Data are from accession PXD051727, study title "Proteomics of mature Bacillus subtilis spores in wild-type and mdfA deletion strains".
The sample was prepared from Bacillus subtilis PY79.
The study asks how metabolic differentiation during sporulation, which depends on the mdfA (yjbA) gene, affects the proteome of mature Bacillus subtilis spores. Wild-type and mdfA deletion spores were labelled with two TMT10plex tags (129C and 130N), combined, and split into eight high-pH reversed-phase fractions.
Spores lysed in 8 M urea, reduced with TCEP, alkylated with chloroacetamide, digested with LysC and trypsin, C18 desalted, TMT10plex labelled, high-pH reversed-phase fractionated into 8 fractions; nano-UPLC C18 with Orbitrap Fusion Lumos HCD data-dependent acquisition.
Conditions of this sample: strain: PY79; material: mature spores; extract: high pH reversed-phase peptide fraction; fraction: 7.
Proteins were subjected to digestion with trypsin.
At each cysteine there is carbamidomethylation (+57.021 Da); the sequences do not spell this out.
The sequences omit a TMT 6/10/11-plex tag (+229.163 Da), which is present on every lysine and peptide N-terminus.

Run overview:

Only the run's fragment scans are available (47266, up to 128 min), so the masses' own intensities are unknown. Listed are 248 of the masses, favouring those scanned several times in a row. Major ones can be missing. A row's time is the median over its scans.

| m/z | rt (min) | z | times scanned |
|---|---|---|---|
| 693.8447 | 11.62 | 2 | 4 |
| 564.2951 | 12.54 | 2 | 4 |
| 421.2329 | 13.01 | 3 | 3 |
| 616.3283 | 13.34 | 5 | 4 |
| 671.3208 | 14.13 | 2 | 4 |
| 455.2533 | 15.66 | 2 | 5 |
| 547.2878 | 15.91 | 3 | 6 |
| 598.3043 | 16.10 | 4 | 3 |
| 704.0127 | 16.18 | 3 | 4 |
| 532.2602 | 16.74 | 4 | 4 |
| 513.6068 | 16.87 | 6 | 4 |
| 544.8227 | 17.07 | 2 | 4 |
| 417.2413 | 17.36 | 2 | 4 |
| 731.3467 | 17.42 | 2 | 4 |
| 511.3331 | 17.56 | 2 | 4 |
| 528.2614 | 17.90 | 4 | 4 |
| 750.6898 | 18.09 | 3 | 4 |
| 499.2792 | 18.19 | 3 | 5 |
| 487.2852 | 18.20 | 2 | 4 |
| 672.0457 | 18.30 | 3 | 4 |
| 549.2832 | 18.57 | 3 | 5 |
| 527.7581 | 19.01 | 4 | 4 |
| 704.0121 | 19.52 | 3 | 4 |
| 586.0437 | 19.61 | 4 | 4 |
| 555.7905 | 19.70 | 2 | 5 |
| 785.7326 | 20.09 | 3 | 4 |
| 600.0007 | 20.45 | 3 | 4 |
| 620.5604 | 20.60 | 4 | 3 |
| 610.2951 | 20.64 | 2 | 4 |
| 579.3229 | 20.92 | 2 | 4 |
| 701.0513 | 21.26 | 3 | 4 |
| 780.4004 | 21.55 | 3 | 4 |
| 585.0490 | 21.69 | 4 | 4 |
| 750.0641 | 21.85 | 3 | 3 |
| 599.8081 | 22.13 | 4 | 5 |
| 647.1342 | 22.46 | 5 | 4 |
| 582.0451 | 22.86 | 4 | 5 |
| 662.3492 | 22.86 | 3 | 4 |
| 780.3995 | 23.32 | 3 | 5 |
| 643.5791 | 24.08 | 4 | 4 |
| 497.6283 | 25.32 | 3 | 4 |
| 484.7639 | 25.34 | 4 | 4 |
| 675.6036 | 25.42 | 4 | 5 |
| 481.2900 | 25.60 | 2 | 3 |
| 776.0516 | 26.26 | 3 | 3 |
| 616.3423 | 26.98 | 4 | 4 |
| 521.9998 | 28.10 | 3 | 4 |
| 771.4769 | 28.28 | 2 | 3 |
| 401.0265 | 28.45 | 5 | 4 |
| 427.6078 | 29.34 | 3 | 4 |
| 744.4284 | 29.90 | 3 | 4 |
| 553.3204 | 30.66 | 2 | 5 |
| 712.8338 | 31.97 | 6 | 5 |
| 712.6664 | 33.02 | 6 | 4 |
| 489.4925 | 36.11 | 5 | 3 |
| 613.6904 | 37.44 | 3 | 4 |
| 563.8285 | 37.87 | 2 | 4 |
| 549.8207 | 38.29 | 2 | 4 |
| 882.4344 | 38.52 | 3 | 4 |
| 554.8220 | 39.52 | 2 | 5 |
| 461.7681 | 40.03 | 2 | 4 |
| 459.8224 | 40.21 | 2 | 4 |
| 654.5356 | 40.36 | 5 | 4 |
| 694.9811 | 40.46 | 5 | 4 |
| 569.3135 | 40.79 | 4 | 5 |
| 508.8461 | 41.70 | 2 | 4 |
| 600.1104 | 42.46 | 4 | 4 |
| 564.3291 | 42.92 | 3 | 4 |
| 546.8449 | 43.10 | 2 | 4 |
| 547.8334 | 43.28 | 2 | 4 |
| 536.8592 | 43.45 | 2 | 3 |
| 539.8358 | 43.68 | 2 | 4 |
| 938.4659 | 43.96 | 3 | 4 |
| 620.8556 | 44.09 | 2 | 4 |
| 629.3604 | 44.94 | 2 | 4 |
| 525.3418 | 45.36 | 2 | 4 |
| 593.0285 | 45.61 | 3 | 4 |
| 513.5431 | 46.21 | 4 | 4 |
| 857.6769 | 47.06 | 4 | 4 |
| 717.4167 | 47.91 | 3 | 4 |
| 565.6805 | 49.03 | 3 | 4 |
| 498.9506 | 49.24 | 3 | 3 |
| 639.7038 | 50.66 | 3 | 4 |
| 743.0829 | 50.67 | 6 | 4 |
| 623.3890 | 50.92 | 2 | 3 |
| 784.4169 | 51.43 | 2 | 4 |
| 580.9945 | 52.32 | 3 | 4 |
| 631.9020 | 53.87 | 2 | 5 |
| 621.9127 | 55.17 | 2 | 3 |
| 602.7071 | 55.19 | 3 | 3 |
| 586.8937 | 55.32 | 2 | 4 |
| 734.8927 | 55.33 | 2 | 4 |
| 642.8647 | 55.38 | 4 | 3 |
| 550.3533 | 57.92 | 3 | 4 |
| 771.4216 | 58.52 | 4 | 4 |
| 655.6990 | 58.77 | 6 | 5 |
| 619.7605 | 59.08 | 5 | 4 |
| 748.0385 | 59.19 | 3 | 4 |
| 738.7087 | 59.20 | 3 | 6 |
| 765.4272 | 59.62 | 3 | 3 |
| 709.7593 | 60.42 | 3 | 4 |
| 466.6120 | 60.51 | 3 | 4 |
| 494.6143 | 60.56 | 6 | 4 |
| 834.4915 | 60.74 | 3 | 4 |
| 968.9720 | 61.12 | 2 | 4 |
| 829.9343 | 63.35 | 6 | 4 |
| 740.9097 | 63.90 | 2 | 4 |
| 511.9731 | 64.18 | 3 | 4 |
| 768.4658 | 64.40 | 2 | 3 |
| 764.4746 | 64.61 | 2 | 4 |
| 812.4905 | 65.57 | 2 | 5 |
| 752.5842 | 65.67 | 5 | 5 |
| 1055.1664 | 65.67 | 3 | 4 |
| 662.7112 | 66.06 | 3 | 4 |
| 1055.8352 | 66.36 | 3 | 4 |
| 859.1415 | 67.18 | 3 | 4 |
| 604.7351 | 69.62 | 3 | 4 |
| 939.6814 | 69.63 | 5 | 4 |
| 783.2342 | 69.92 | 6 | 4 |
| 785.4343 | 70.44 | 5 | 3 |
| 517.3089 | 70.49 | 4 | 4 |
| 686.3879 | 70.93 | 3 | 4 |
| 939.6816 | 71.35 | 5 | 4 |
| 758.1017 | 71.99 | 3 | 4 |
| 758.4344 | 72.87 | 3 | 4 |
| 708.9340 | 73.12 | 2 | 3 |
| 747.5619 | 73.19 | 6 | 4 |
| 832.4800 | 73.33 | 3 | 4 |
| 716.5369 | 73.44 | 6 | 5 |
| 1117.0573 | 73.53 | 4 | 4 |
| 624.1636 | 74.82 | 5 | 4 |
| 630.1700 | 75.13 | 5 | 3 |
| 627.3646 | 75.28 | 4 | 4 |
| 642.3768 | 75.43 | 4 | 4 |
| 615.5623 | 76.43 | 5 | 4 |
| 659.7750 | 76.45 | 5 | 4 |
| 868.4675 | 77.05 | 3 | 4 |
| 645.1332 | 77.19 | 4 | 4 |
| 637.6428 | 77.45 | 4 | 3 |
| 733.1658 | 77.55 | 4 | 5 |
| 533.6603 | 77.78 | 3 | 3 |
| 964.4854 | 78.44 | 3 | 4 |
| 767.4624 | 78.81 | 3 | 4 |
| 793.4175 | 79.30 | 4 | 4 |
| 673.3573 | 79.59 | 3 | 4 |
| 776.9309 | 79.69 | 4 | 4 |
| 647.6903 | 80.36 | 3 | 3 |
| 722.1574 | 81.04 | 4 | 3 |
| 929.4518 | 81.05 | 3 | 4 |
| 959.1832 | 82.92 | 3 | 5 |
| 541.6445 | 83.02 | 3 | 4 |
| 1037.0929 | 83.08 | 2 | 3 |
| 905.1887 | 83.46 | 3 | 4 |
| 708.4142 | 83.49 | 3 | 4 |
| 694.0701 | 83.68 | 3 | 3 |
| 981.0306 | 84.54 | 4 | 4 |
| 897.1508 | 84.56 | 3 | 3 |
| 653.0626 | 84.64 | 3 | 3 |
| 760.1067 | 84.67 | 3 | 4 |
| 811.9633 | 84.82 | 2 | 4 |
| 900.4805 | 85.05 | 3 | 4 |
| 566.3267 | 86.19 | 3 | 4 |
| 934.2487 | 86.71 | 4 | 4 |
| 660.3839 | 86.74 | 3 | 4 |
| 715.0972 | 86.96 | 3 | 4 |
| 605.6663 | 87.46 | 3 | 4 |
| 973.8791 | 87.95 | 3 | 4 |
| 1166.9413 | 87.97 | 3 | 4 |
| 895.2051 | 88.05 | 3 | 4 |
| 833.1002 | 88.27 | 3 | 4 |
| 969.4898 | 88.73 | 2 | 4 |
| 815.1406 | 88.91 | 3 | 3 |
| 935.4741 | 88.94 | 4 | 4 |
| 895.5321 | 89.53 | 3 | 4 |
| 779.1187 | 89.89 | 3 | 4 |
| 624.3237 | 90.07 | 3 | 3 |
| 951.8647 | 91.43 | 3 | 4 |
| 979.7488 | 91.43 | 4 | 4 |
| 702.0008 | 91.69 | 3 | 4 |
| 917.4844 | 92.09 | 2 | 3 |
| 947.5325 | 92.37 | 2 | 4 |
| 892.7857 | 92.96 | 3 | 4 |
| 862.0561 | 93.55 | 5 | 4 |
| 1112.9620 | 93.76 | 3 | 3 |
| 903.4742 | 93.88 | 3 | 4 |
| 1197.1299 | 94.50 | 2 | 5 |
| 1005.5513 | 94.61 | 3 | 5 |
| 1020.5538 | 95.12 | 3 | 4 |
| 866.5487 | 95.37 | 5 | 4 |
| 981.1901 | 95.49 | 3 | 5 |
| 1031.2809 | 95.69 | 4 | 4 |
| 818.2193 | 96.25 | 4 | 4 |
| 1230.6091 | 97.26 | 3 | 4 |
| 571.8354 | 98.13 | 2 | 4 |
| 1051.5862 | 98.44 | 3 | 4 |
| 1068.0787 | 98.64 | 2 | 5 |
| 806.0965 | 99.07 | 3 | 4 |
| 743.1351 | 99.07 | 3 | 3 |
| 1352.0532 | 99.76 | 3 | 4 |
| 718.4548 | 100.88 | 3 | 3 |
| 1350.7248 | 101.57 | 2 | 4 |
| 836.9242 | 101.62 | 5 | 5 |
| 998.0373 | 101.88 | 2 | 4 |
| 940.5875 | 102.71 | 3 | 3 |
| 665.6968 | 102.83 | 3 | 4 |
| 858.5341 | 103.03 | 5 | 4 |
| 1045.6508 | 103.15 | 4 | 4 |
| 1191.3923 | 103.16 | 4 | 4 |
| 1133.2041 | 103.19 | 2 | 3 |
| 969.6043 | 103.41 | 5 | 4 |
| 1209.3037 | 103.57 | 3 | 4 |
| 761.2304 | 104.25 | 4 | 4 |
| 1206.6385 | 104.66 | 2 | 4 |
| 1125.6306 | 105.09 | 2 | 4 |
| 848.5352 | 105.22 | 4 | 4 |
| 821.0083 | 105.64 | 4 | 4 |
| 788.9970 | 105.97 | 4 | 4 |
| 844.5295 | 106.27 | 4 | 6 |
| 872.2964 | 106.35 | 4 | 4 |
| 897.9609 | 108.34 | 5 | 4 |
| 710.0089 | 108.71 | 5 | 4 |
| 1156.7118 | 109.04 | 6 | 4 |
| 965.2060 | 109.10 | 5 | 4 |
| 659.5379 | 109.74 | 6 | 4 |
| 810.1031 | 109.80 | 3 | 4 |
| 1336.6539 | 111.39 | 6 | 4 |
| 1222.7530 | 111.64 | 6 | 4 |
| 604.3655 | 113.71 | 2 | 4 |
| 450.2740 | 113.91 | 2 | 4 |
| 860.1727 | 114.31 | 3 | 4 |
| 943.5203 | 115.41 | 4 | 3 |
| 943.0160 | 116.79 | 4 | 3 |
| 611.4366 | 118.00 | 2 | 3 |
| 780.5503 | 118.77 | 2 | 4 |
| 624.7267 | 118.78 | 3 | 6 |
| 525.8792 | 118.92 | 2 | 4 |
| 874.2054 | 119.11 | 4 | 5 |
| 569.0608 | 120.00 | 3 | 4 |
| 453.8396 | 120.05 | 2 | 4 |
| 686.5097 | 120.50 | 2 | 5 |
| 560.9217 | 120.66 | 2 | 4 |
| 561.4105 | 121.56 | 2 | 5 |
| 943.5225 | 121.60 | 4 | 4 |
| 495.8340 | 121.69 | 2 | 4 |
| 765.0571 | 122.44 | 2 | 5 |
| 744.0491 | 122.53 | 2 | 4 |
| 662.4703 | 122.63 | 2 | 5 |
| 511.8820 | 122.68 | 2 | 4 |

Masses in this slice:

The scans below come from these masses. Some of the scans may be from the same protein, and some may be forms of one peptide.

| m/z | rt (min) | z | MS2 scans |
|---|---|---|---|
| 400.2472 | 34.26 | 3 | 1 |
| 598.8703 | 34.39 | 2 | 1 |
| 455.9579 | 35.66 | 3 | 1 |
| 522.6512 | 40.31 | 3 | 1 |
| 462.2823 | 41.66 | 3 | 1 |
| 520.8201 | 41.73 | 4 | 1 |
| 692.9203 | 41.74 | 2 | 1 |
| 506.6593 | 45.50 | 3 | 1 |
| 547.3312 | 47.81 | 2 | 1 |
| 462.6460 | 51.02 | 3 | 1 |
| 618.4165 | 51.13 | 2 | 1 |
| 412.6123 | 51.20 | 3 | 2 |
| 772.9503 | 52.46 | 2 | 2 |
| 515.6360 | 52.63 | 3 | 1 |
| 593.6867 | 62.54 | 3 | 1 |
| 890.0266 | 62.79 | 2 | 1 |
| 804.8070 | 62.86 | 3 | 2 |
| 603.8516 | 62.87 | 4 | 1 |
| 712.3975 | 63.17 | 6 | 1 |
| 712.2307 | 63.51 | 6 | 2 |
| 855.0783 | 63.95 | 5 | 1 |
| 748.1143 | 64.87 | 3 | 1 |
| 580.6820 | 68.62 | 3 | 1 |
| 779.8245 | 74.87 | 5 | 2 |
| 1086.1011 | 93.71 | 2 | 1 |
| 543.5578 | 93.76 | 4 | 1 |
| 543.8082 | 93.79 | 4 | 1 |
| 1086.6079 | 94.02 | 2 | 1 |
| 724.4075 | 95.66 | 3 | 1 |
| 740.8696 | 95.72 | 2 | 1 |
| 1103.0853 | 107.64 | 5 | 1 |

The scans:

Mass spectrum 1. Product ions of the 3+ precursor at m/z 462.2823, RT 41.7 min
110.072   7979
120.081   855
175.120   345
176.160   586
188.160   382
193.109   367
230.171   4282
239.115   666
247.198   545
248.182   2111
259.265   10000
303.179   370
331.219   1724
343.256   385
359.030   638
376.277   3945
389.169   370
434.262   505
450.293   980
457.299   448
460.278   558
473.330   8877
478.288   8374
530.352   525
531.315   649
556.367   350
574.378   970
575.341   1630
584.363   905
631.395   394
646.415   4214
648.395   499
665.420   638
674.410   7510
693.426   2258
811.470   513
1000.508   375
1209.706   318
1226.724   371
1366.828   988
What it could be: {"TFPVHTPK": "secure"}
Protein: Large ribosomal subunit protein bL19 (rplS, O31742)
Annotation: 473.33 y2, 478.29 b2, 110.07 imm H, 674.41 b4, 230.17 cleaved tag, 646.42 a4, 376.28 y1, 693.43 y4-H2O, 331.22 b1, 575.34 b3, 450.29 a2, 574.38 y3, 120.08 imm F, 239.12 internal HT, 460.28 b2-H2O, 811.47 b5, 556.37 y3-H2O

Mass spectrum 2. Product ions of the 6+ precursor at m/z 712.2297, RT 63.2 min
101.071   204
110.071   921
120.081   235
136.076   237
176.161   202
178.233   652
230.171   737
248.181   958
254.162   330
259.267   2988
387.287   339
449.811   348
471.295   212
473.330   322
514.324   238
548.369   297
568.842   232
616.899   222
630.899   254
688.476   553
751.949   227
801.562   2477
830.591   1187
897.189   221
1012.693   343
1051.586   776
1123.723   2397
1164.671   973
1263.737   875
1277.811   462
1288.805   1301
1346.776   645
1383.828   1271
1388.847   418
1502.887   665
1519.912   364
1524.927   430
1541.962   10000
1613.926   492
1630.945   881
What it could be: {"KTLPPQHQNQQPGFEYLM[Oxidation]DPRPVFDKPK": "probable"}
Protein: Uncharacterized oxidoreductase YhxC (yhxC, P40397)
Annotation: 1541.96 y9, 801.56 b3, 1123.72 b6, 1288.81 y7, 830.59 y3, 110.07 imm H, 1630.95 b10, 230.17 cleaved tag, 1502.89 b9, 688.48 b2, 1613.93 b10-NH3, 1524.93 y9-NH3, 1388.85 b8, 449.81 b4^2, 254.16 internal PR, 473.33 y2, 630.90 b7^2, 136.08 imm Y, 120.08 imm F, 751.95 b9^2, 101.07 imm Q

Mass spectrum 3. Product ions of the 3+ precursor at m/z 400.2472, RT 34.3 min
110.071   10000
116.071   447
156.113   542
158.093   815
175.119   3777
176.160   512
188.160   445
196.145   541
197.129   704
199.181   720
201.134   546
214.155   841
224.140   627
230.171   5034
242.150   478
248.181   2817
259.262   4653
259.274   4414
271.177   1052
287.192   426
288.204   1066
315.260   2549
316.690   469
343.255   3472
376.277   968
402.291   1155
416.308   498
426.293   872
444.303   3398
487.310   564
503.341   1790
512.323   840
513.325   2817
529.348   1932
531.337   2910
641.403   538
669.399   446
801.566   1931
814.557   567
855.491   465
What it could be: {"ITSHQLIR selected as M+2": "probable"}
Protein: Uncharacterized oxidoreductase YhxC (yhxC, P40397)
Annotation: 110.07 imm H, 230.17 cleaved tag, 175.12 y1, 343.26 b1, 444.30 b2, 531.34 b3, 513.33 b3-H2O, 315.26 a1, 529.35 y4, 503.34 a3, 288.20 y2, 271.18 y2-NH3, 426.29 b2-H2O, 214.16 internal QL-CO, 512.32 y4-NH3, 158.09 y1-NH3, 416.31 a2, 242.15 internal QL

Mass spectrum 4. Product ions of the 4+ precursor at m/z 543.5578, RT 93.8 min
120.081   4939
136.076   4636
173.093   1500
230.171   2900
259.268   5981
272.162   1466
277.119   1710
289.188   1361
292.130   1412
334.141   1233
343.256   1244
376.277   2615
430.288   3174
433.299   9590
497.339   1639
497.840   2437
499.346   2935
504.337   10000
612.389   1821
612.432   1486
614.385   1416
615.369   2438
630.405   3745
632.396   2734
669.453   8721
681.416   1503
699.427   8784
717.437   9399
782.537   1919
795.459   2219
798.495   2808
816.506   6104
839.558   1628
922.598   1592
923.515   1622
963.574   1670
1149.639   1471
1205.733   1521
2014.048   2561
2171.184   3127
What it could be: {"ISLSSVFEGVGAYQAGK": "secure"}
Protein: Dihydroxy-acid dehydratase (ilvD, P51785)
Annotation: 504.34 y3, 433.30 y2, 717.44 b5, 699.43 b5-H2O, 816.51 b6, 120.08 imm F, 136.08 imm Y, 630.41 b4, 430.29 b2, 230.17 cleaved tag, 798.50 b6-H2O, 632.40 y4, 376.28 y1, 615.37 y4-NH3, 795.46 y5, 612.39 b4-H2O, 277.12 internal FE, 963.57 b7, 923.52 y7, 1149.64 b9, 614.39 y4-H2O, 292.13 internal YQ, 343.26 b1, 334.14 internal FEG

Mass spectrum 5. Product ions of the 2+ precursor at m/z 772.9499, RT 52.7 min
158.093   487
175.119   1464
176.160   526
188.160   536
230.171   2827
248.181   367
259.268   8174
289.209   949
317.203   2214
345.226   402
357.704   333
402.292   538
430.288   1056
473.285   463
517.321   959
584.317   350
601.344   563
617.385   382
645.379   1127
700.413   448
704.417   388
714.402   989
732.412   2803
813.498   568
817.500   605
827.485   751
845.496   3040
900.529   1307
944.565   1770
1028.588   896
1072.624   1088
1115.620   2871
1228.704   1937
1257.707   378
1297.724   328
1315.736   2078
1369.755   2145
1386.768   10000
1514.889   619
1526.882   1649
What it could be: {"SLSQSLVQQGIR": "secure"}
Protein: Uncharacterized oxidoreductase YhxC (yhxC, P40397)
Annotation: 845.50 b6, 1115.62 y10, 230.17 cleaved tag, 732.41 b5, 317.20 b1, 1228.70 y11, 944.57 b7, 175.12 y1, 900.53 y8, 645.38 b4, 1072.62 b8, 430.29 b2, 714.40 b5-H2O, 517.32 b3, 289.21 a1, 1028.59 y9, 827.49 b6-H2O, 817.50 a6, 813.50 y7, 601.34 y5, 402.29 a2, 158.09 y1-NH3, 473.29 y4, 700.41 y6, 345.23 y3, 704.42 a5, 617.39 a4, 1257.71 b10, 584.32 y5-NH3

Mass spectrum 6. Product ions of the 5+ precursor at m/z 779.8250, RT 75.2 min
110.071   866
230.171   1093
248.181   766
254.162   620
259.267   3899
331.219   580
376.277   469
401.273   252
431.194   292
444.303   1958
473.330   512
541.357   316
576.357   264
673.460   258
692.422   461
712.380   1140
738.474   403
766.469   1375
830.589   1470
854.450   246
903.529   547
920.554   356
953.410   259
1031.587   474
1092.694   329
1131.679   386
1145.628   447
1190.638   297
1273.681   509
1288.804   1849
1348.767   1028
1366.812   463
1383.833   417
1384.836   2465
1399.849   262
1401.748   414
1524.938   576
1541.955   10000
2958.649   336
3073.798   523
Relative to scan 2, the neutral mass is about 373.25 Da lighter. Recurring here: that scan's y2, y3, y7 and y9.
What it could be: {"TLPPQHQNQQPGFEYLMDPRPVFDKPK": "secure"}
Protein: Uncharacterized oxidoreductase YhxC (yhxC, P40397)
Annotation: 1541.96 y9, 444.30 b2, 1288.80 y7, 830.59 y3, 766.47 b5, 712.38 internal PRPVFD, 230.17 cleaved tag, 110.07 imm H, 254.16 internal PR, 331.22 b1, 1524.94 y9-NH3, 903.53 b6, 473.33 y2, 1273.68 b9, 1031.59 b7, 376.28 y1, 1145.63 b8, 1401.75 b10, 738.47 a5, 1092.69 y5, 541.36 b3, 1190.64 y16-NH3^2, 431.19 internal PGFE

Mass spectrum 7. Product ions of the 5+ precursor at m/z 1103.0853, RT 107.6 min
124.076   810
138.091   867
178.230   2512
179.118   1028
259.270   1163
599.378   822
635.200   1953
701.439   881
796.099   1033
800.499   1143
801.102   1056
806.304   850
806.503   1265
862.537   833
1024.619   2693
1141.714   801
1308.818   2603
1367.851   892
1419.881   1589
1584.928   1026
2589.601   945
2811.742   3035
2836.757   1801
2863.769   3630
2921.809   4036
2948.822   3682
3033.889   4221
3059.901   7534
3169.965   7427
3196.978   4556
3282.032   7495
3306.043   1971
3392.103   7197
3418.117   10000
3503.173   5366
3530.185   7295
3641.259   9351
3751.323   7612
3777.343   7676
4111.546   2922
What it could be: no peptide assigned

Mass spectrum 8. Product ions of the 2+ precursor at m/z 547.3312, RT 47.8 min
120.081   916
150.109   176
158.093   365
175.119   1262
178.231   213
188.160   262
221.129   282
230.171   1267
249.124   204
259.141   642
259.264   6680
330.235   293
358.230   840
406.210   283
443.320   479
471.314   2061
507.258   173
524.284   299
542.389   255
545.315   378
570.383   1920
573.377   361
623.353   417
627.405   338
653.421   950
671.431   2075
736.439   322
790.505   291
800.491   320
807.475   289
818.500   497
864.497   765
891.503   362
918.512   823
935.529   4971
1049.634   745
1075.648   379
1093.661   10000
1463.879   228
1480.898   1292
What it could be: {"GAIVTFTR": "secure"}
Protein: Uncharacterized oxidoreductase YhxC (yhxC, P40397)
Annotation: 1093.66 precursor, 671.43 b5, 471.31 b3, 570.38 b4, 230.17 cleaved tag, 175.12 y1, 653.42 b5-H2O, 120.08 imm F, 358.23 b2, 259.14 y2-NH3, 818.50 b6, 443.32 a3, 623.35 y5, 158.09 y1-NH3, 736.44 y6, 800.49 b6-H2O, 524.28 y4, 330.24 a2, 790.51 a6, 807.48 y7, 406.21 y3-NH3, 542.39 a4, 507.26 y4-NH3

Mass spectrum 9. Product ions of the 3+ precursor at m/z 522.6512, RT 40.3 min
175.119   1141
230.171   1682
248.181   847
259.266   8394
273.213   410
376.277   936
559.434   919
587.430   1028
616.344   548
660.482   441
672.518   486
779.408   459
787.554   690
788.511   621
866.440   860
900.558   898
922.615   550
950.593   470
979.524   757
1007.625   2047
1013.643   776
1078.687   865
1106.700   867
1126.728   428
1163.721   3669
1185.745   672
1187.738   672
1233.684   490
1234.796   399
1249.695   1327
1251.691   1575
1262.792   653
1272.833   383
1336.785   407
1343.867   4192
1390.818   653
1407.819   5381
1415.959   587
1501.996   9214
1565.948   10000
What it could be: {"KISYGVGVER": "secure"}
Protein: Large ribosomal subunit protein bL19 (rplS, O31742)
Annotation: 1565.95 precursor, 1163.72 b7, 1007.63 b5, 230.17 cleaved tag, 175.12 y1, 587.43 b1, 559.43 a1, 1106.70 b6, 866.44 y8, 979.52 y9, 787.55 b3, 1262.79 b8, 616.34 y6, 672.52 a2, 779.41 y7, 1234.80 a8

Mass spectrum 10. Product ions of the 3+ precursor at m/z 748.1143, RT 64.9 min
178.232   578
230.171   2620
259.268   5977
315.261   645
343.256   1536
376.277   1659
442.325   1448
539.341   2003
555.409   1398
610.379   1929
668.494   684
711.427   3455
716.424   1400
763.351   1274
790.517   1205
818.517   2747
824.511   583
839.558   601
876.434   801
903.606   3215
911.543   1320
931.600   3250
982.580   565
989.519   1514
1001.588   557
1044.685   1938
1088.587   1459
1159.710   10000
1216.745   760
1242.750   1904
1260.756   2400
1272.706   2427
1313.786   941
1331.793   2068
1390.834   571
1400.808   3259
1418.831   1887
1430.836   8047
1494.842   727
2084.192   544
What it could be: {"KGSSIIN[Deamidated]TASITAYK": "secure"}
Protein: Uncharacterized oxidoreductase YhxC (yhxC, P40397)
Annotation: 1159.71 b7, 711.43 y4, 1400.81 b10-H2O, 931.60 b5, 903.61 a5, 818.52 b4, 230.17 cleaved tag, 1260.76 b8, 1331.79 b9, 539.34 y2, 1044.69 b6, 610.38 y3, 1242.75 b8-H2O, 1418.83 b10, 376.28 y1, 911.54 y6, 790.52 a4, 1313.79 b9-H2O, 1494.84 y12-NH3, 824.51 y5, 1390.83 a10, 982.58 y7

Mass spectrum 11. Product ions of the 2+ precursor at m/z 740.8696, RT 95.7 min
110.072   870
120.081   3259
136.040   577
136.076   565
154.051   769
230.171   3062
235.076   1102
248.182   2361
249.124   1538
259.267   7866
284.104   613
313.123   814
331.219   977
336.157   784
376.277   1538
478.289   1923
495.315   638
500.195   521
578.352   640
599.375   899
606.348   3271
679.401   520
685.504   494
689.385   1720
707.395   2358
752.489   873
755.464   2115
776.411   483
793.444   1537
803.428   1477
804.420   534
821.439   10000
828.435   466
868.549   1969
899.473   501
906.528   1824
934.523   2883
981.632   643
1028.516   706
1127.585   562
What it could be: {"TFQTNIFSM[Oxidation]F": "secure"}
Protein: Uncharacterized oxidoreductase YhxC (yhxC, P40397)
Annotation: 821.44 b5, 606.35 b3, 120.08 imm F, 230.17 cleaved tag, 934.52 b6, 707.40 b4, 478.29 b2, 906.53 a6, 689.39 b4-H2O, 249.12 y2-CH4SO, 793.44 a5, 803.43 b5-H2O, 235.08 internal SM[Oxidation], 331.22 b1, 313.12 y2, 336.16 y3-CH4SO, 578.35 a3, 804.42 b5-NH3, 679.40 a4

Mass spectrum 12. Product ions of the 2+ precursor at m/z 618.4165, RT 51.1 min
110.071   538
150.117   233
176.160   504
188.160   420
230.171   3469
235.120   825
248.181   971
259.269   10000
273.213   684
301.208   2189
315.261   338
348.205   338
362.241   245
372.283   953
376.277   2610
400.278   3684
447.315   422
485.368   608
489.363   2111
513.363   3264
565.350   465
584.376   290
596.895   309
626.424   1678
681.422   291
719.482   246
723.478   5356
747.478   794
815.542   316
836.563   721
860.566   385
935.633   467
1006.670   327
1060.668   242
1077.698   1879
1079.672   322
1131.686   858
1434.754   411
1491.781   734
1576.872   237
What it could be: {"AVLPHLK": "secure"}
Protein: Uncharacterized oxidoreductase YhxC (yhxC, P40397)
Annotation: 723.48 y4, 400.28 b2, 230.17 cleaved tag, 513.36 b3, 376.28 y1, 301.21 b1, 489.36 y2, 626.42 y3, 372.28 a2, 235.12 internal PH, 747.48 b5, 836.56 y5, 273.21 a1, 485.37 a3, 110.07 imm H, 935.63 y6, 860.57 b6, 348.21 internal LPH, 719.48 a5, 362.24 y4^2

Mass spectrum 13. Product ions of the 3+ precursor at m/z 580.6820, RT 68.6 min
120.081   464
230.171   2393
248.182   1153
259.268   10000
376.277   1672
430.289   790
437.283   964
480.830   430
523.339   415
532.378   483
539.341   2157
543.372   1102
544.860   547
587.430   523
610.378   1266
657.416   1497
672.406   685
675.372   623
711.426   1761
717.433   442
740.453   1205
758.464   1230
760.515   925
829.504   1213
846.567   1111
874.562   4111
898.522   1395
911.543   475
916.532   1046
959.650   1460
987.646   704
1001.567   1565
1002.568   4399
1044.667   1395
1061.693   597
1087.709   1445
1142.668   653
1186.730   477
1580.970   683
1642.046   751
Against scan 10, this peptide measures about 502.30 Da lighter. Shared peaks include scan 10's y1, y2, y3, y4 and y6. Moved by the same mass: that scan's b7 to 657.42 (b4 here), b8 to 758.46 (b5 here), b9 to 829.50 (b6 here), b10 to 916.53 (b7 here).
What it could be: {"SIINTASITAYK": "secure"}
Protein: Uncharacterized oxidoreductase YhxC (yhxC, P40397)
Annotation: 230.17 cleaved tag, 539.34 y2, 711.43 y4, 376.28 y1, 657.42 b4, 898.52 b7-H2O, 610.38 y3, 758.46 b5, 829.50 b6, 740.45 b5-H2O, 543.37 b3, 916.53 b7, 430.29 b2, 911.54 y6

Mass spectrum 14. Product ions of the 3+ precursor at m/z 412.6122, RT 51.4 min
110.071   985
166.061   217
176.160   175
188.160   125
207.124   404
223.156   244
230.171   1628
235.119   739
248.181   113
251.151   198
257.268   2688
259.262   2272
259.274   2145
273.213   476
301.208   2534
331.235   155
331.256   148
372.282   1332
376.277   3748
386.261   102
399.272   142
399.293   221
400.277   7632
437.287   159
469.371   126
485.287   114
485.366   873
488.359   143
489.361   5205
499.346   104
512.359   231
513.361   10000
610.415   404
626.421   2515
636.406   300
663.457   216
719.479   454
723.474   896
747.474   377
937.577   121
The same neutral mass as scan 12, in a different charge state and at about the same time. The peaks in common include that scan's b1, b2, b3, b5, y1, y2, y3 and y4.
What it could be: {"AVLPHLK": "secure"}
Protein: Uncharacterized oxidoreductase YhxC (yhxC, P40397)
Annotation: 513.36 b3, 400.28 b2, 489.36 y2, 376.28 y1, 301.21 b1, 626.42 y3, 230.17 cleaved tag, 372.28 a2, 110.07 imm H, 723.47 y4, 485.37 a3, 235.12 internal PH, 273.21 a1, 719.48 a5, 207.12 internal PH-CO, 610.42 b4, 747.47 b5, 223.16 internal HL-CO, 251.15 internal HL

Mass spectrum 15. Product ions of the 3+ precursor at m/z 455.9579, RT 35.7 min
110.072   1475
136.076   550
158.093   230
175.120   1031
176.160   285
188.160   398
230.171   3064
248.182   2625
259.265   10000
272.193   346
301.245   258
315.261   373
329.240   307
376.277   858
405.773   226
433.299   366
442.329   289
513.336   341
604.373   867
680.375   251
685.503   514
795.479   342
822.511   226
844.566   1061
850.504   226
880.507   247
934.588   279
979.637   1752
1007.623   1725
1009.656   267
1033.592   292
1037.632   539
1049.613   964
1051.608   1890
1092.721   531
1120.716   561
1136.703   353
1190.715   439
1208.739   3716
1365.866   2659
What it could be: {"VKTGYLAR": "secure"}
Protein: Dihydroxy-acid dehydratase (ilvD, P51785)
Annotation: 230.17 cleaved tag, 1365.87 precursor, 979.64 a5, 1007.62 b5, 844.57 b4, 175.12 y1, 1120.72 b6, 136.08 imm Y, 1037.63 y7, 1092.72 a6, 329.24 b1, 301.25 a1, 680.38 y6, 158.09 y1-NH3

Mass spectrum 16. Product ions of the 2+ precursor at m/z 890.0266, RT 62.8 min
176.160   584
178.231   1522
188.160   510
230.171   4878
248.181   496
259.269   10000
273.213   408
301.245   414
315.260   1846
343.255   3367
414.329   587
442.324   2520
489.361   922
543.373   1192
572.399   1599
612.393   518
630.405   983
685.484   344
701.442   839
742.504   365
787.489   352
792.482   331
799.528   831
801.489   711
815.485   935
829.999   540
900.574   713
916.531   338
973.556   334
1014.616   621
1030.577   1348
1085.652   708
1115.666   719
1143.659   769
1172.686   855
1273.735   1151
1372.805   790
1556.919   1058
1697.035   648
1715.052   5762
What it could be: {"LVTSANTGGIM[Oxidation]KI": "secure"}
Protein: Dihydroxy-acid dehydratase (ilvD, P51785)
Annotation: 230.17 cleaved tag, 343.26 b1, 442.32 b2, 315.26 a1, 572.40 y3-CH4SO, 1030.58 b9, 543.37 b3, 1273.74 y11-CH4SO, 630.41 b4, 815.49 b6, 489.36 y2, 1172.69 y10-CH4SO, 701.44 b5, 799.53 y6-CH4SO, 1372.81 y12-CH4SO, 1143.66 b10, 1115.67 a10, 900.57 y7-CH4SO, 1085.65 y9-CH4SO, 1014.62 y8-CH4SO, 414.33 a2, 612.39 b4-H2O, 742.50 y5-CH4SO, 787.49 a6, 685.48 y4-CH4SO, 916.53 b7, 973.56 b8

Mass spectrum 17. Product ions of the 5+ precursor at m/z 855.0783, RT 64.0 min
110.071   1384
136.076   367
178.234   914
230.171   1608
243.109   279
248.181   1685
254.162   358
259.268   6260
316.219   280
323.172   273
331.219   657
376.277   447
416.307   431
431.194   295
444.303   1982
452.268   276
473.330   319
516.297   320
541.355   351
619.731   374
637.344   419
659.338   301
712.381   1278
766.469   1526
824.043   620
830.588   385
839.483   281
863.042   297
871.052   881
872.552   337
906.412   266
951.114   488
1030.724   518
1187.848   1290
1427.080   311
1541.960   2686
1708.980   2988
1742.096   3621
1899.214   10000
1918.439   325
What it could be: {"TLPPQHQNQQPGFEYLM[Oxidation]DPRPVFDKPKK selected as M+3": "uncertain", "TLPPQHQNQQP[Oxidation]GFEYLMDPRPVFDKPKK selected as M+3": "uncertain"}
The site of the modification is ambiguous.
Protein: Uncharacterized oxidoreductase YhxC (yhxC, P40397)
Annotation, assuming the first: 1899.21 y10, 444.30 b2, 230.17 cleaved tag, 766.47 b5, 110.07 imm H, 1187.85 y4, 712.38 internal PRPVFD, 331.22 b1, 376.28 y1, 416.31 a2, 637.34 b9^2, 830.59 y3, 136.08 imm Y, 254.16 internal PR, 541.36 b3, 516.30 b7^2, 431.19 internal PGFE, 243.11 internal QN, 452.27 b6^2, 323.17 internal PPQ

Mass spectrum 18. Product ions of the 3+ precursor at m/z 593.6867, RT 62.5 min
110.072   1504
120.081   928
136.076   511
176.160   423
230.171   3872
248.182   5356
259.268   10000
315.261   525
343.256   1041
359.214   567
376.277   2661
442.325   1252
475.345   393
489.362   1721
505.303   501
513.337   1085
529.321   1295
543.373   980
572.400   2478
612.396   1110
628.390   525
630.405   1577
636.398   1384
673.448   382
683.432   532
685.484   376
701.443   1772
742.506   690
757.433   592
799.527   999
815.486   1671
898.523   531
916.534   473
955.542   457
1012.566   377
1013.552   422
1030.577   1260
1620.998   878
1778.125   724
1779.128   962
The same neutral mass as scan 16, in a different charge state and at about the same time. Shared peaks include that scan's b2, b3, b4, b5, b6, b7, b9 and y2.
What it could be: {"LVTSANTGGIM[Oxidation]KI": "secure"}
Protein: Dihydroxy-acid dehydratase (ilvD, P51785)
Annotation: 230.17 cleaved tag, 572.40 y3-CH4SO, 701.44 b5, 489.36 y2, 815.49 b6, 630.41 b4, 636.40 y3, 1030.58 b9, 442.33 b2, 612.40 b4-H2O, 343.26 b1, 799.53 y6-CH4SO, 543.37 b3, 742.51 y5-CH4SO, 683.43 b5-H2O, 898.52 b7-H2O, 315.26 a1, 916.53 b7, 955.54 b8-H2O, 1013.55 b9-NH3, 673.45 a5, 1012.57 b9-H2O, 685.48 y4-CH4SO

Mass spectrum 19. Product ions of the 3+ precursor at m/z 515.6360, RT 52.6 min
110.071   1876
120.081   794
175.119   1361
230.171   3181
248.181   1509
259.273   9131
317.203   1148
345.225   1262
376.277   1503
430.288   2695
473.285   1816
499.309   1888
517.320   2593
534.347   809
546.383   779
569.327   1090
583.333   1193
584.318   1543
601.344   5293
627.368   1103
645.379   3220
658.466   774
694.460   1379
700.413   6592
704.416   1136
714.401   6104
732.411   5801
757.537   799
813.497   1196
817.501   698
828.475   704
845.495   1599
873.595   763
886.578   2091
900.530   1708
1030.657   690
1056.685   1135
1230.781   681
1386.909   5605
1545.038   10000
The same neutral mass as scan 5, at another charge and at about the same time. The peaks in common include scan 5's b6, y1, y3, y4, y5, y6, y7 and y8.
What it could be: {"SLSQSLVQQGIR": "secure"}
Protein: Uncharacterized oxidoreductase YhxC (yhxC, P40397)
Annotation: 700.41 y6, 714.40 b5-H2O, 732.41 b5, 601.34 y5, 645.38 b4, 230.17 cleaved tag, 430.29 b2, 517.32 b3, 499.31 b3-H2O, 473.29 y4, 900.53 y8, 845.50 b6, 584.32 y5-NH3, 175.12 y1, 345.23 y3, 813.50 y7, 317.20 b1, 704.42 a5, 627.37 b4-H2O, 828.48 b6-NH3, 817.50 a6

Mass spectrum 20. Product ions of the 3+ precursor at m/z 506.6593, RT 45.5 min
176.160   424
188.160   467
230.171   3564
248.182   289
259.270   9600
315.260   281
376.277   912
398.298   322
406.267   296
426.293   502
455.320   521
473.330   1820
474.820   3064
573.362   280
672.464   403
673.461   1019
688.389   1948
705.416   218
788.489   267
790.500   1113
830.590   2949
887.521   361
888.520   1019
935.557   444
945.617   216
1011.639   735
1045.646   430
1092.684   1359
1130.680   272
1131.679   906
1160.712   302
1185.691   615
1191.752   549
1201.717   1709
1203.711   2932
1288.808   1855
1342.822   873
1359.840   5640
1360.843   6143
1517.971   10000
Relative to scan 6, the neutral mass is about 2377.13 Da lighter. The peaks in common include that scan's y1, y2, y3 and y5.
What it could be: {"PVFDKPK": "secure"}
Protein: Uncharacterized oxidoreductase YhxC (yhxC, P40397)
Annotation: 1517.97 precursor, 230.17 cleaved tag, 830.59 y3, 688.39 b4, 473.33 y2, 1092.68 y5, 376.28 y1, 1191.75 y6, 455.32 y2-H2O, 426.29 b2, 1045.65 b5, 398.30 a2, 573.36 b3, 945.62 y4

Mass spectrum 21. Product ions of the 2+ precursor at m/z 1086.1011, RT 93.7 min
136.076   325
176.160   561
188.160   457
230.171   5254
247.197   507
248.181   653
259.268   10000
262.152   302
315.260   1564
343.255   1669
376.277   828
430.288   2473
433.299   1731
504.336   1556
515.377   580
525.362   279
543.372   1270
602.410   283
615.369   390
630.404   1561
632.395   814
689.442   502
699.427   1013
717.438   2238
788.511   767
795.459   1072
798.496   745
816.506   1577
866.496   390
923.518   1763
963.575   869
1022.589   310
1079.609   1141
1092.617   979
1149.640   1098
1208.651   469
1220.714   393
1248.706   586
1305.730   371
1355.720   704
Same neutral mass as scan 4, in a different charge state and at about the same time. Shared peaks include scan 4's b7, b9, y1, y2, y3, y4, y5 and y7.
What it could be: {"ISLSSVFEGVGAYQAGK": "probable"}
Protein: Dihydroxy-acid dehydratase (ilvD, P51785)
Annotation: 230.17 cleaved tag, 430.29 b2, 717.44 b5, 923.52 y7, 433.30 y2, 343.26 b1, 816.51 b6, 315.26 a1, 630.40 b4, 504.34 y3, 543.37 b3, 1079.61 y9, 1149.64 b9, 795.46 y5, 699.43 b5-H2O, 1092.62 b8, 963.58 b7, 376.28 y1, 632.40 y4, 788.51 a6, 798.50 b6-H2O, 1355.72 y11, 1248.71 b10, 515.38 a3, 689.44 a5, 1208.65 y10, 1220.71 a10, 866.50 y6, 615.37 y4-NH3, 1305.73 b11, 136.08 imm Y, 1022.59 y8, 602.41 a4, 525.36 b3-H2O

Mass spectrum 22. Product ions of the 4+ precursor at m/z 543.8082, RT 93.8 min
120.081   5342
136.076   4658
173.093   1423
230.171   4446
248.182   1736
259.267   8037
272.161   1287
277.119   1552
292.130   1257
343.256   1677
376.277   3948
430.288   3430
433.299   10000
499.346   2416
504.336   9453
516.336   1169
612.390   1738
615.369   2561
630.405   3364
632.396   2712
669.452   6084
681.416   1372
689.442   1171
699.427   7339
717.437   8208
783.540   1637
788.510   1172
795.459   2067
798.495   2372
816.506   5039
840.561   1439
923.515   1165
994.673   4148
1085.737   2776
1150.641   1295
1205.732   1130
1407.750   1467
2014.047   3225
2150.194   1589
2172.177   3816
What it could be: {"ISLSSVFEGVGAYQAGK selected as M+1": "secure"}
Protein: Dihydroxy-acid dehydratase (ilvD, P51785)
Annotation: 433.30 y2, 504.34 y3, 717.44 b5, 699.43 b5-H2O, 120.08 imm F, 816.51 b6, 136.08 imm Y, 230.17 cleaved tag, 376.28 y1, 430.29 b2, 630.41 b4, 632.40 y4, 615.37 y4-NH3, 798.50 b6-H2O, 795.46 y5, 612.39 b4-H2O, 343.26 b1, 277.12 internal FE, 292.13 internal YQ, 788.51 a6, 689.44 a5, 923.52 y7

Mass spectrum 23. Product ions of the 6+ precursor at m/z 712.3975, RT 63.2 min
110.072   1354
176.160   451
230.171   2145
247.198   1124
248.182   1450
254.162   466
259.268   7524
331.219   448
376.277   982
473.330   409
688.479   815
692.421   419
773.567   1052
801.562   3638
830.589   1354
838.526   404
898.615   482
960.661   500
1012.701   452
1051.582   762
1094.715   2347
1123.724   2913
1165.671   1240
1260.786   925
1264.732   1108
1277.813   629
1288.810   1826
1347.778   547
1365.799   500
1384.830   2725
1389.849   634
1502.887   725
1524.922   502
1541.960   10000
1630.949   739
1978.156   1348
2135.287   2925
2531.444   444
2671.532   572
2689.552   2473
What it could be: {"KTLPPQHQNQQPGFEYLM[Oxidation]DPRPVFDKPK selected as M+1": "uncertain", "KTLPPQHQNQQP[Oxidation]GFEYLMDPRPVFDKPK selected as M+1": "outside chance"}
The site of the modification is ambiguous.
Protein: Uncharacterized oxidoreductase YhxC (yhxC, P40397)
Annotation, assuming the first: 1541.96 y9, 801.56 b3, 1123.72 b6, 230.17 cleaved tag, 1288.81 y7, 110.07 imm H, 830.59 y3, 773.57 a3, 376.28 y1, 1260.79 b7, 688.48 b2, 1630.95 b10, 1502.89 b9, 1524.92 y9-NH3, 898.62 b4, 254.16 internal PR, 473.33 y2

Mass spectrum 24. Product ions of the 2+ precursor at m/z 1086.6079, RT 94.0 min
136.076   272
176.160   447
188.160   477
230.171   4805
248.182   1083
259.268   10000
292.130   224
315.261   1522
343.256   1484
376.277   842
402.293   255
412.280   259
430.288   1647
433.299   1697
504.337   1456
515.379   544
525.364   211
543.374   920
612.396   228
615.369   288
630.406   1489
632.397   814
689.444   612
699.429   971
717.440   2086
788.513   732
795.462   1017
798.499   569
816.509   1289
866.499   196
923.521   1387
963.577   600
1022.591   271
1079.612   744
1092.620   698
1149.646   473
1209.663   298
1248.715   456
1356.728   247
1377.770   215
What it could be: {"ISLSSVFEGVGAYQAGK selected as M+1": "secure"}
Protein: Dihydroxy-acid dehydratase (ilvD, P51785)
Annotation: 230.17 cleaved tag, 717.44 b5, 433.30 y2, 430.29 b2, 315.26 a1, 630.41 b4, 343.26 b1, 504.34 y3, 923.52 y7, 816.51 b6, 795.46 y5, 699.43 b5-H2O, 543.37 b3, 376.28 y1, 632.40 y4, 1079.61 y9, 788.51 a6, 1092.62 b8, 689.44 a5, 963.58 b7, 798.50 b6-H2O, 515.38 a3, 1149.65 b9, 1248.72 b10, 615.37 y4-NH3, 136.08 imm Y, 1022.59 y8, 412.28 b2-H2O, 402.29 a2, 612.40 b4-H2O, 292.13 internal YQ, 525.36 b3-H2O, 866.50 y6

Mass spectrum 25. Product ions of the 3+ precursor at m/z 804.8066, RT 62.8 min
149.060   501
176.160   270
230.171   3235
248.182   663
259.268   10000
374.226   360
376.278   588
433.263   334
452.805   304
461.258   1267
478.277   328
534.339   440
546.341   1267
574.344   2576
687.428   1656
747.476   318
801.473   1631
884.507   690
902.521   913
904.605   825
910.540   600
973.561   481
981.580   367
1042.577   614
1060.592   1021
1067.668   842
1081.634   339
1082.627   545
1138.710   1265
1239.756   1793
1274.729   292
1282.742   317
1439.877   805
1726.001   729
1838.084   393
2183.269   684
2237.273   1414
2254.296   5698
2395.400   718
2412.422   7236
What it could be: {"GSSIINTASITAYKGNK": "secure"}
Protein: Uncharacterized oxidoreductase YhxC (yhxC, P40397)
Annotation: 2412.42 precursor, 230.17 cleaved tag, 574.34 b4, 1239.76 y7, 687.43 b5, 801.47 b6, 461.26 b3, 1138.71 y6, 1060.59 b9, 902.52 b7, 1067.67 y5, 904.61 y4, 1439.88 y9, 1726.00 y12, 884.51 b7-H2O, 1042.58 b9-H2O, 376.28 y1, 973.56 b8, 534.34 y5^2, 374.23 b2, 433.26 a3, 452.81 y4^2, 1274.73 b11

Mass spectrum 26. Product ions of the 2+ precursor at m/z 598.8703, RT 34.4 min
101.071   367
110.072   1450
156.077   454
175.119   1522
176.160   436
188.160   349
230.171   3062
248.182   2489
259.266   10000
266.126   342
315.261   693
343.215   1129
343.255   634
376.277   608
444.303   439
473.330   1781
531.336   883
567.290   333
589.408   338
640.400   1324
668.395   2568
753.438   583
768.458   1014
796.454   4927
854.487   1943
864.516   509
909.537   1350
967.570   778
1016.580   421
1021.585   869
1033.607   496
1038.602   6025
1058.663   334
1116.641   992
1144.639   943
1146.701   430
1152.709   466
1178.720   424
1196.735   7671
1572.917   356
What it could be: {"ITSHQLIR": "secure"}
Protein: Uncharacterized oxidoreductase YhxC (yhxC, P40397)
Annotation: 1196.74 precursor, 796.45 b5, 230.17 cleaved tag, 668.40 b4, 854.49 y7, 175.12 y1, 110.07 imm H, 909.54 b6, 640.40 a4, 768.46 a5, 531.34 b3, 315.26 a1, 343.26 b1, 753.44 y6, 444.30 b2, 101.07 imm Q

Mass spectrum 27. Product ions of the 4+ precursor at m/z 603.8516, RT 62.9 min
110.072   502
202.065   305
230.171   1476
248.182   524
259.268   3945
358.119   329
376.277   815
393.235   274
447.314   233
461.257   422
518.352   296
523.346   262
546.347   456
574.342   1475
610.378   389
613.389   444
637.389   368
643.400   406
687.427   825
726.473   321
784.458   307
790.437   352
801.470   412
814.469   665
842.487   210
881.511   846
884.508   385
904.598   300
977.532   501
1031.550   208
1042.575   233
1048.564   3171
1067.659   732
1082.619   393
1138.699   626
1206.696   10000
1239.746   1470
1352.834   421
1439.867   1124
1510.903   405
Same neutral mass as scan 25, in a different charge state and at about the same time. Recurring here: scan 25's b5, b6, y1, y4, y5, y6, y7 and y9.
What it could be: {"GSSIINTASITAYKGNK": "probable"}
Protein: Uncharacterized oxidoreductase YhxC (yhxC, P40397)
Annotation: 230.17 cleaved tag, 574.34 b4, 1239.75 y7, 1439.87 y9, 687.43 b5, 376.28 y1, 1067.66 y5, 1138.70 y6, 546.35 a4, 461.26 b3, 1352.83 y8, 801.47 b6, 1510.90 y10, 884.51 b7-H2O, 904.60 y4, 1042.58 b9-H2O

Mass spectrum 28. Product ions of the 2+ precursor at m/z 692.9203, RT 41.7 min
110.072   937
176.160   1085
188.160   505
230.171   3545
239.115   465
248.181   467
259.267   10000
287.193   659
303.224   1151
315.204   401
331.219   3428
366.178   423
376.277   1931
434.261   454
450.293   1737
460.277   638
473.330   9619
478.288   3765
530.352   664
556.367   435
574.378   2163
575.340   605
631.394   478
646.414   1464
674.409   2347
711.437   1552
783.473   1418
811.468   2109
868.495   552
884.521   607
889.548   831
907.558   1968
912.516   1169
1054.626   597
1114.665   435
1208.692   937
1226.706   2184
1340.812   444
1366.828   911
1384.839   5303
Same neutral mass as scan 1, at another charge and at about the same time. The peaks in common include that scan's b1, b2, b3, b4, b5, y1, y2 and y3.
What it could be: {"TFPVHTPK": "secure"}
Protein: Large ribosomal subunit protein bL19 (rplS, O31742)
Annotation: 473.33 y2, 1384.84 precursor, 478.29 b2, 230.17 cleaved tag, 331.22 b1, 674.41 b4, 574.38 y3, 811.47 b5, 907.56 y6, 376.28 y1, 450.29 a2, 711.44 y4, 646.41 a4, 783.47 a5, 912.52 b6, 303.22 a1, 110.07 imm H, 889.55 y6-H2O, 460.28 b2-H2O, 884.52 a6, 575.34 b3, 1054.63 y7, 239.12 internal HT, 556.37 y3-H2O

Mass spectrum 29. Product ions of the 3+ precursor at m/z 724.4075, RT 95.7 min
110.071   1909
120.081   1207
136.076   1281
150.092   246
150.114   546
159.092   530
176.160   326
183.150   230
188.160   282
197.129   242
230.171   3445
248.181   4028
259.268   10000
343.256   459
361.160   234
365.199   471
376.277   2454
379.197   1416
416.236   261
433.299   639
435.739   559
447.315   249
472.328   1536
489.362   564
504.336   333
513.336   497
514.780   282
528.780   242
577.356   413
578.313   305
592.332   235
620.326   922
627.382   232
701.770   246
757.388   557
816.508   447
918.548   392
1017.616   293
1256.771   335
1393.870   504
The same neutral mass as scan 4, in a different charge state, but 2 min later. The peaks in common include scan 4's b1, b6, y1, y2 and y3.
What it could be: {"ISLSSVFEGVGAYQAGK": "probable"}
Protein: Dihydroxy-acid dehydratase (ilvD, P51785)
Annotation: 230.17 cleaved tag, 376.28 y1, 136.08 imm Y, 120.08 imm F, 433.30 y2, 343.26 b1, 816.51 b6, 504.34 y3

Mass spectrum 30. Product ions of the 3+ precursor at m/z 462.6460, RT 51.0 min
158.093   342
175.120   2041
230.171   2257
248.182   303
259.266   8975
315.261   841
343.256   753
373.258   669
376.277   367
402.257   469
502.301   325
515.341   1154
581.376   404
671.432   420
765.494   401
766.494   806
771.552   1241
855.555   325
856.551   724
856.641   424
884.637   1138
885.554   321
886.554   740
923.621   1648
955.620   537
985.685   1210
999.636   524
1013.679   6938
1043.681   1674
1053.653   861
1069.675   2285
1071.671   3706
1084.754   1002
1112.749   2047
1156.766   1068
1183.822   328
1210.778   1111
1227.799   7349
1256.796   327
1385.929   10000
What it could be: {"IAKIEVVR": "secure"}
Protein: Large ribosomal subunit protein bL19 (rplS, O31742)
Annotation: 1385.93 precursor, 1013.68 b5, 230.17 cleaved tag, 1112.75 b6, 175.12 y1, 1043.68 y7, 771.55 b3, 985.69 a5, 884.64 b4, 1084.75 a6, 315.26 a1, 343.26 b1, 373.26 y3, 955.62 y6-NH3, 856.64 a4, 671.43 internal AKIE, 158.09 y1-NH3, 502.30 y4

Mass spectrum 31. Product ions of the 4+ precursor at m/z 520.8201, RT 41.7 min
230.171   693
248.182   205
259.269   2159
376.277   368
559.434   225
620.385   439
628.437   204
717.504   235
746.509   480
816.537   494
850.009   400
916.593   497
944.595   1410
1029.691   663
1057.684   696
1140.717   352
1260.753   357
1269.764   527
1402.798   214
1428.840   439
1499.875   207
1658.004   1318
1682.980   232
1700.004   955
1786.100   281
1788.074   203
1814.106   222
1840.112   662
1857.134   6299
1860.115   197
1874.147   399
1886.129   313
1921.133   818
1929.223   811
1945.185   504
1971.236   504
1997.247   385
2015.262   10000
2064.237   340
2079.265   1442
What it could be: {"KSAAQLM[Oxidation]ETIRK selected as M+1": "probable"}
Protein: Dihydroxy-acid dehydratase (ilvD, P51785)
Annotation: 2079.27 precursor, 944.60 b5, 1057.68 b6, 230.17 cleaved tag, 1029.69 a6, 1269.76 b8-CH4SO, 816.54 b4, 746.51 y4, 1428.84 y11-CH4SO, 376.28 y1, 1140.72 b7-CH4SO, 717.50 a3, 559.43 a1, 628.44 y3-NH3

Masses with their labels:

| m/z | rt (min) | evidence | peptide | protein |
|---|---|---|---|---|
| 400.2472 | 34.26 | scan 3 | ITSHQLIR selected as M+2 | yhxC |
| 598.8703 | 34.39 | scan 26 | ITSHQLIR | yhxC |
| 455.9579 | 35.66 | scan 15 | VKTGYLAR | ilvD |
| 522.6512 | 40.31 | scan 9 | KISYGVGVER | rplS |
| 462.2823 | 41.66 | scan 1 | TFPVHTPK | rplS |
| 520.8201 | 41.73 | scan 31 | KSAAQLM[Oxidation]ETIRK selected as M+1 | ilvD |
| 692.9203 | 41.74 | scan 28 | TFPVHTPK | rplS |
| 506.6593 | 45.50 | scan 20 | PVFDKPK | yhxC |
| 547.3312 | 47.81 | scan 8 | GAIVTFTR | yhxC |
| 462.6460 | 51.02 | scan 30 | IAKIEVVR | rplS |
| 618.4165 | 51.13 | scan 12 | AVLPHLK | yhxC |
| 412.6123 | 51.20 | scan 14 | AVLPHLK | yhxC |
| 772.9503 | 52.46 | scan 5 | SLSQSLVQQGIR | yhxC |
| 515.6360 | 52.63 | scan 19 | SLSQSLVQQGIR | yhxC |
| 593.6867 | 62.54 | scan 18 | LVTSANTGGIM[Oxidation]KI | ilvD |
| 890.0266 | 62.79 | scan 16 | LVTSANTGGIM[Oxidation]KI | ilvD |
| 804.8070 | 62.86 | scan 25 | GSSIINTASITAYKGNK | yhxC |
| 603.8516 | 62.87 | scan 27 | GSSIINTASITAYKGNK | yhxC |
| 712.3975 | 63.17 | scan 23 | KTLPPQHQNQQPGFEYLM[Oxidation]DPRPVFDKPK selected as M+1 (site uncertain) | yhxC |
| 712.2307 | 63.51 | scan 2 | KTLPPQHQNQQPGFEYLM[Oxidation]DPRPVFDKPK | yhxC |
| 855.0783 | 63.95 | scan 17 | TLPPQHQNQQPGFEYLM[Oxidation]DPRPVFDKPKK selected as M+3 (site uncertain) | yhxC |
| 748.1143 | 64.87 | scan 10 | KGSSIIN[Deamidated]TASITAYK | yhxC |
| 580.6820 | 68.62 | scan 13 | SIINTASITAYK | yhxC |
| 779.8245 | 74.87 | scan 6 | TLPPQHQNQQPGFEYLMDPRPVFDKPK | yhxC |
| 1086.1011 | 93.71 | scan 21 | ISLSSVFEGVGAYQAGK | ilvD |
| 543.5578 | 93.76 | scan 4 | ISLSSVFEGVGAYQAGK | ilvD |
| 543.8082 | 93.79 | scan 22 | ISLSSVFEGVGAYQAGK selected as M+1 | ilvD |
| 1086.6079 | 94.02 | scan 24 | ISLSSVFEGVGAYQAGK selected as M+1 | ilvD |
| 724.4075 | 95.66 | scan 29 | ISLSSVFEGVGAYQAGK | ilvD |
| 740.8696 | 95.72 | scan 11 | TFQTNIFSM[Oxidation]F | yhxC |
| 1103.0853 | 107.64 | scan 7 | not assigned | - |

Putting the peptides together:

- Scans 1, 9, 28 and 30: 3 peptides of Large ribosomal subunit protein bL19 (rplS, O31742). These scans cover residues 63-88 of its 115 residues.
- Scans 2, 3, 5, 6, 8, 10, 11, 12, 13, 14, 17, 19, 20, 23, 25, 26 and 27: 12 peptides of Uncharacterized oxidoreductase YhxC (yhxC, P40397). These scans cover residues 7-35, 139-156, 161-185 and 195-214 of its 285 residues.
- Scans 4, 15, 16, 18, 21, 22, 24, 29 and 31: 4 peptides of Dihydroxy-acid dehydratase (ilvD, P51785). These scans cover residues 159-175, 234-245, 535-542 and 546-558 of its 558 residues.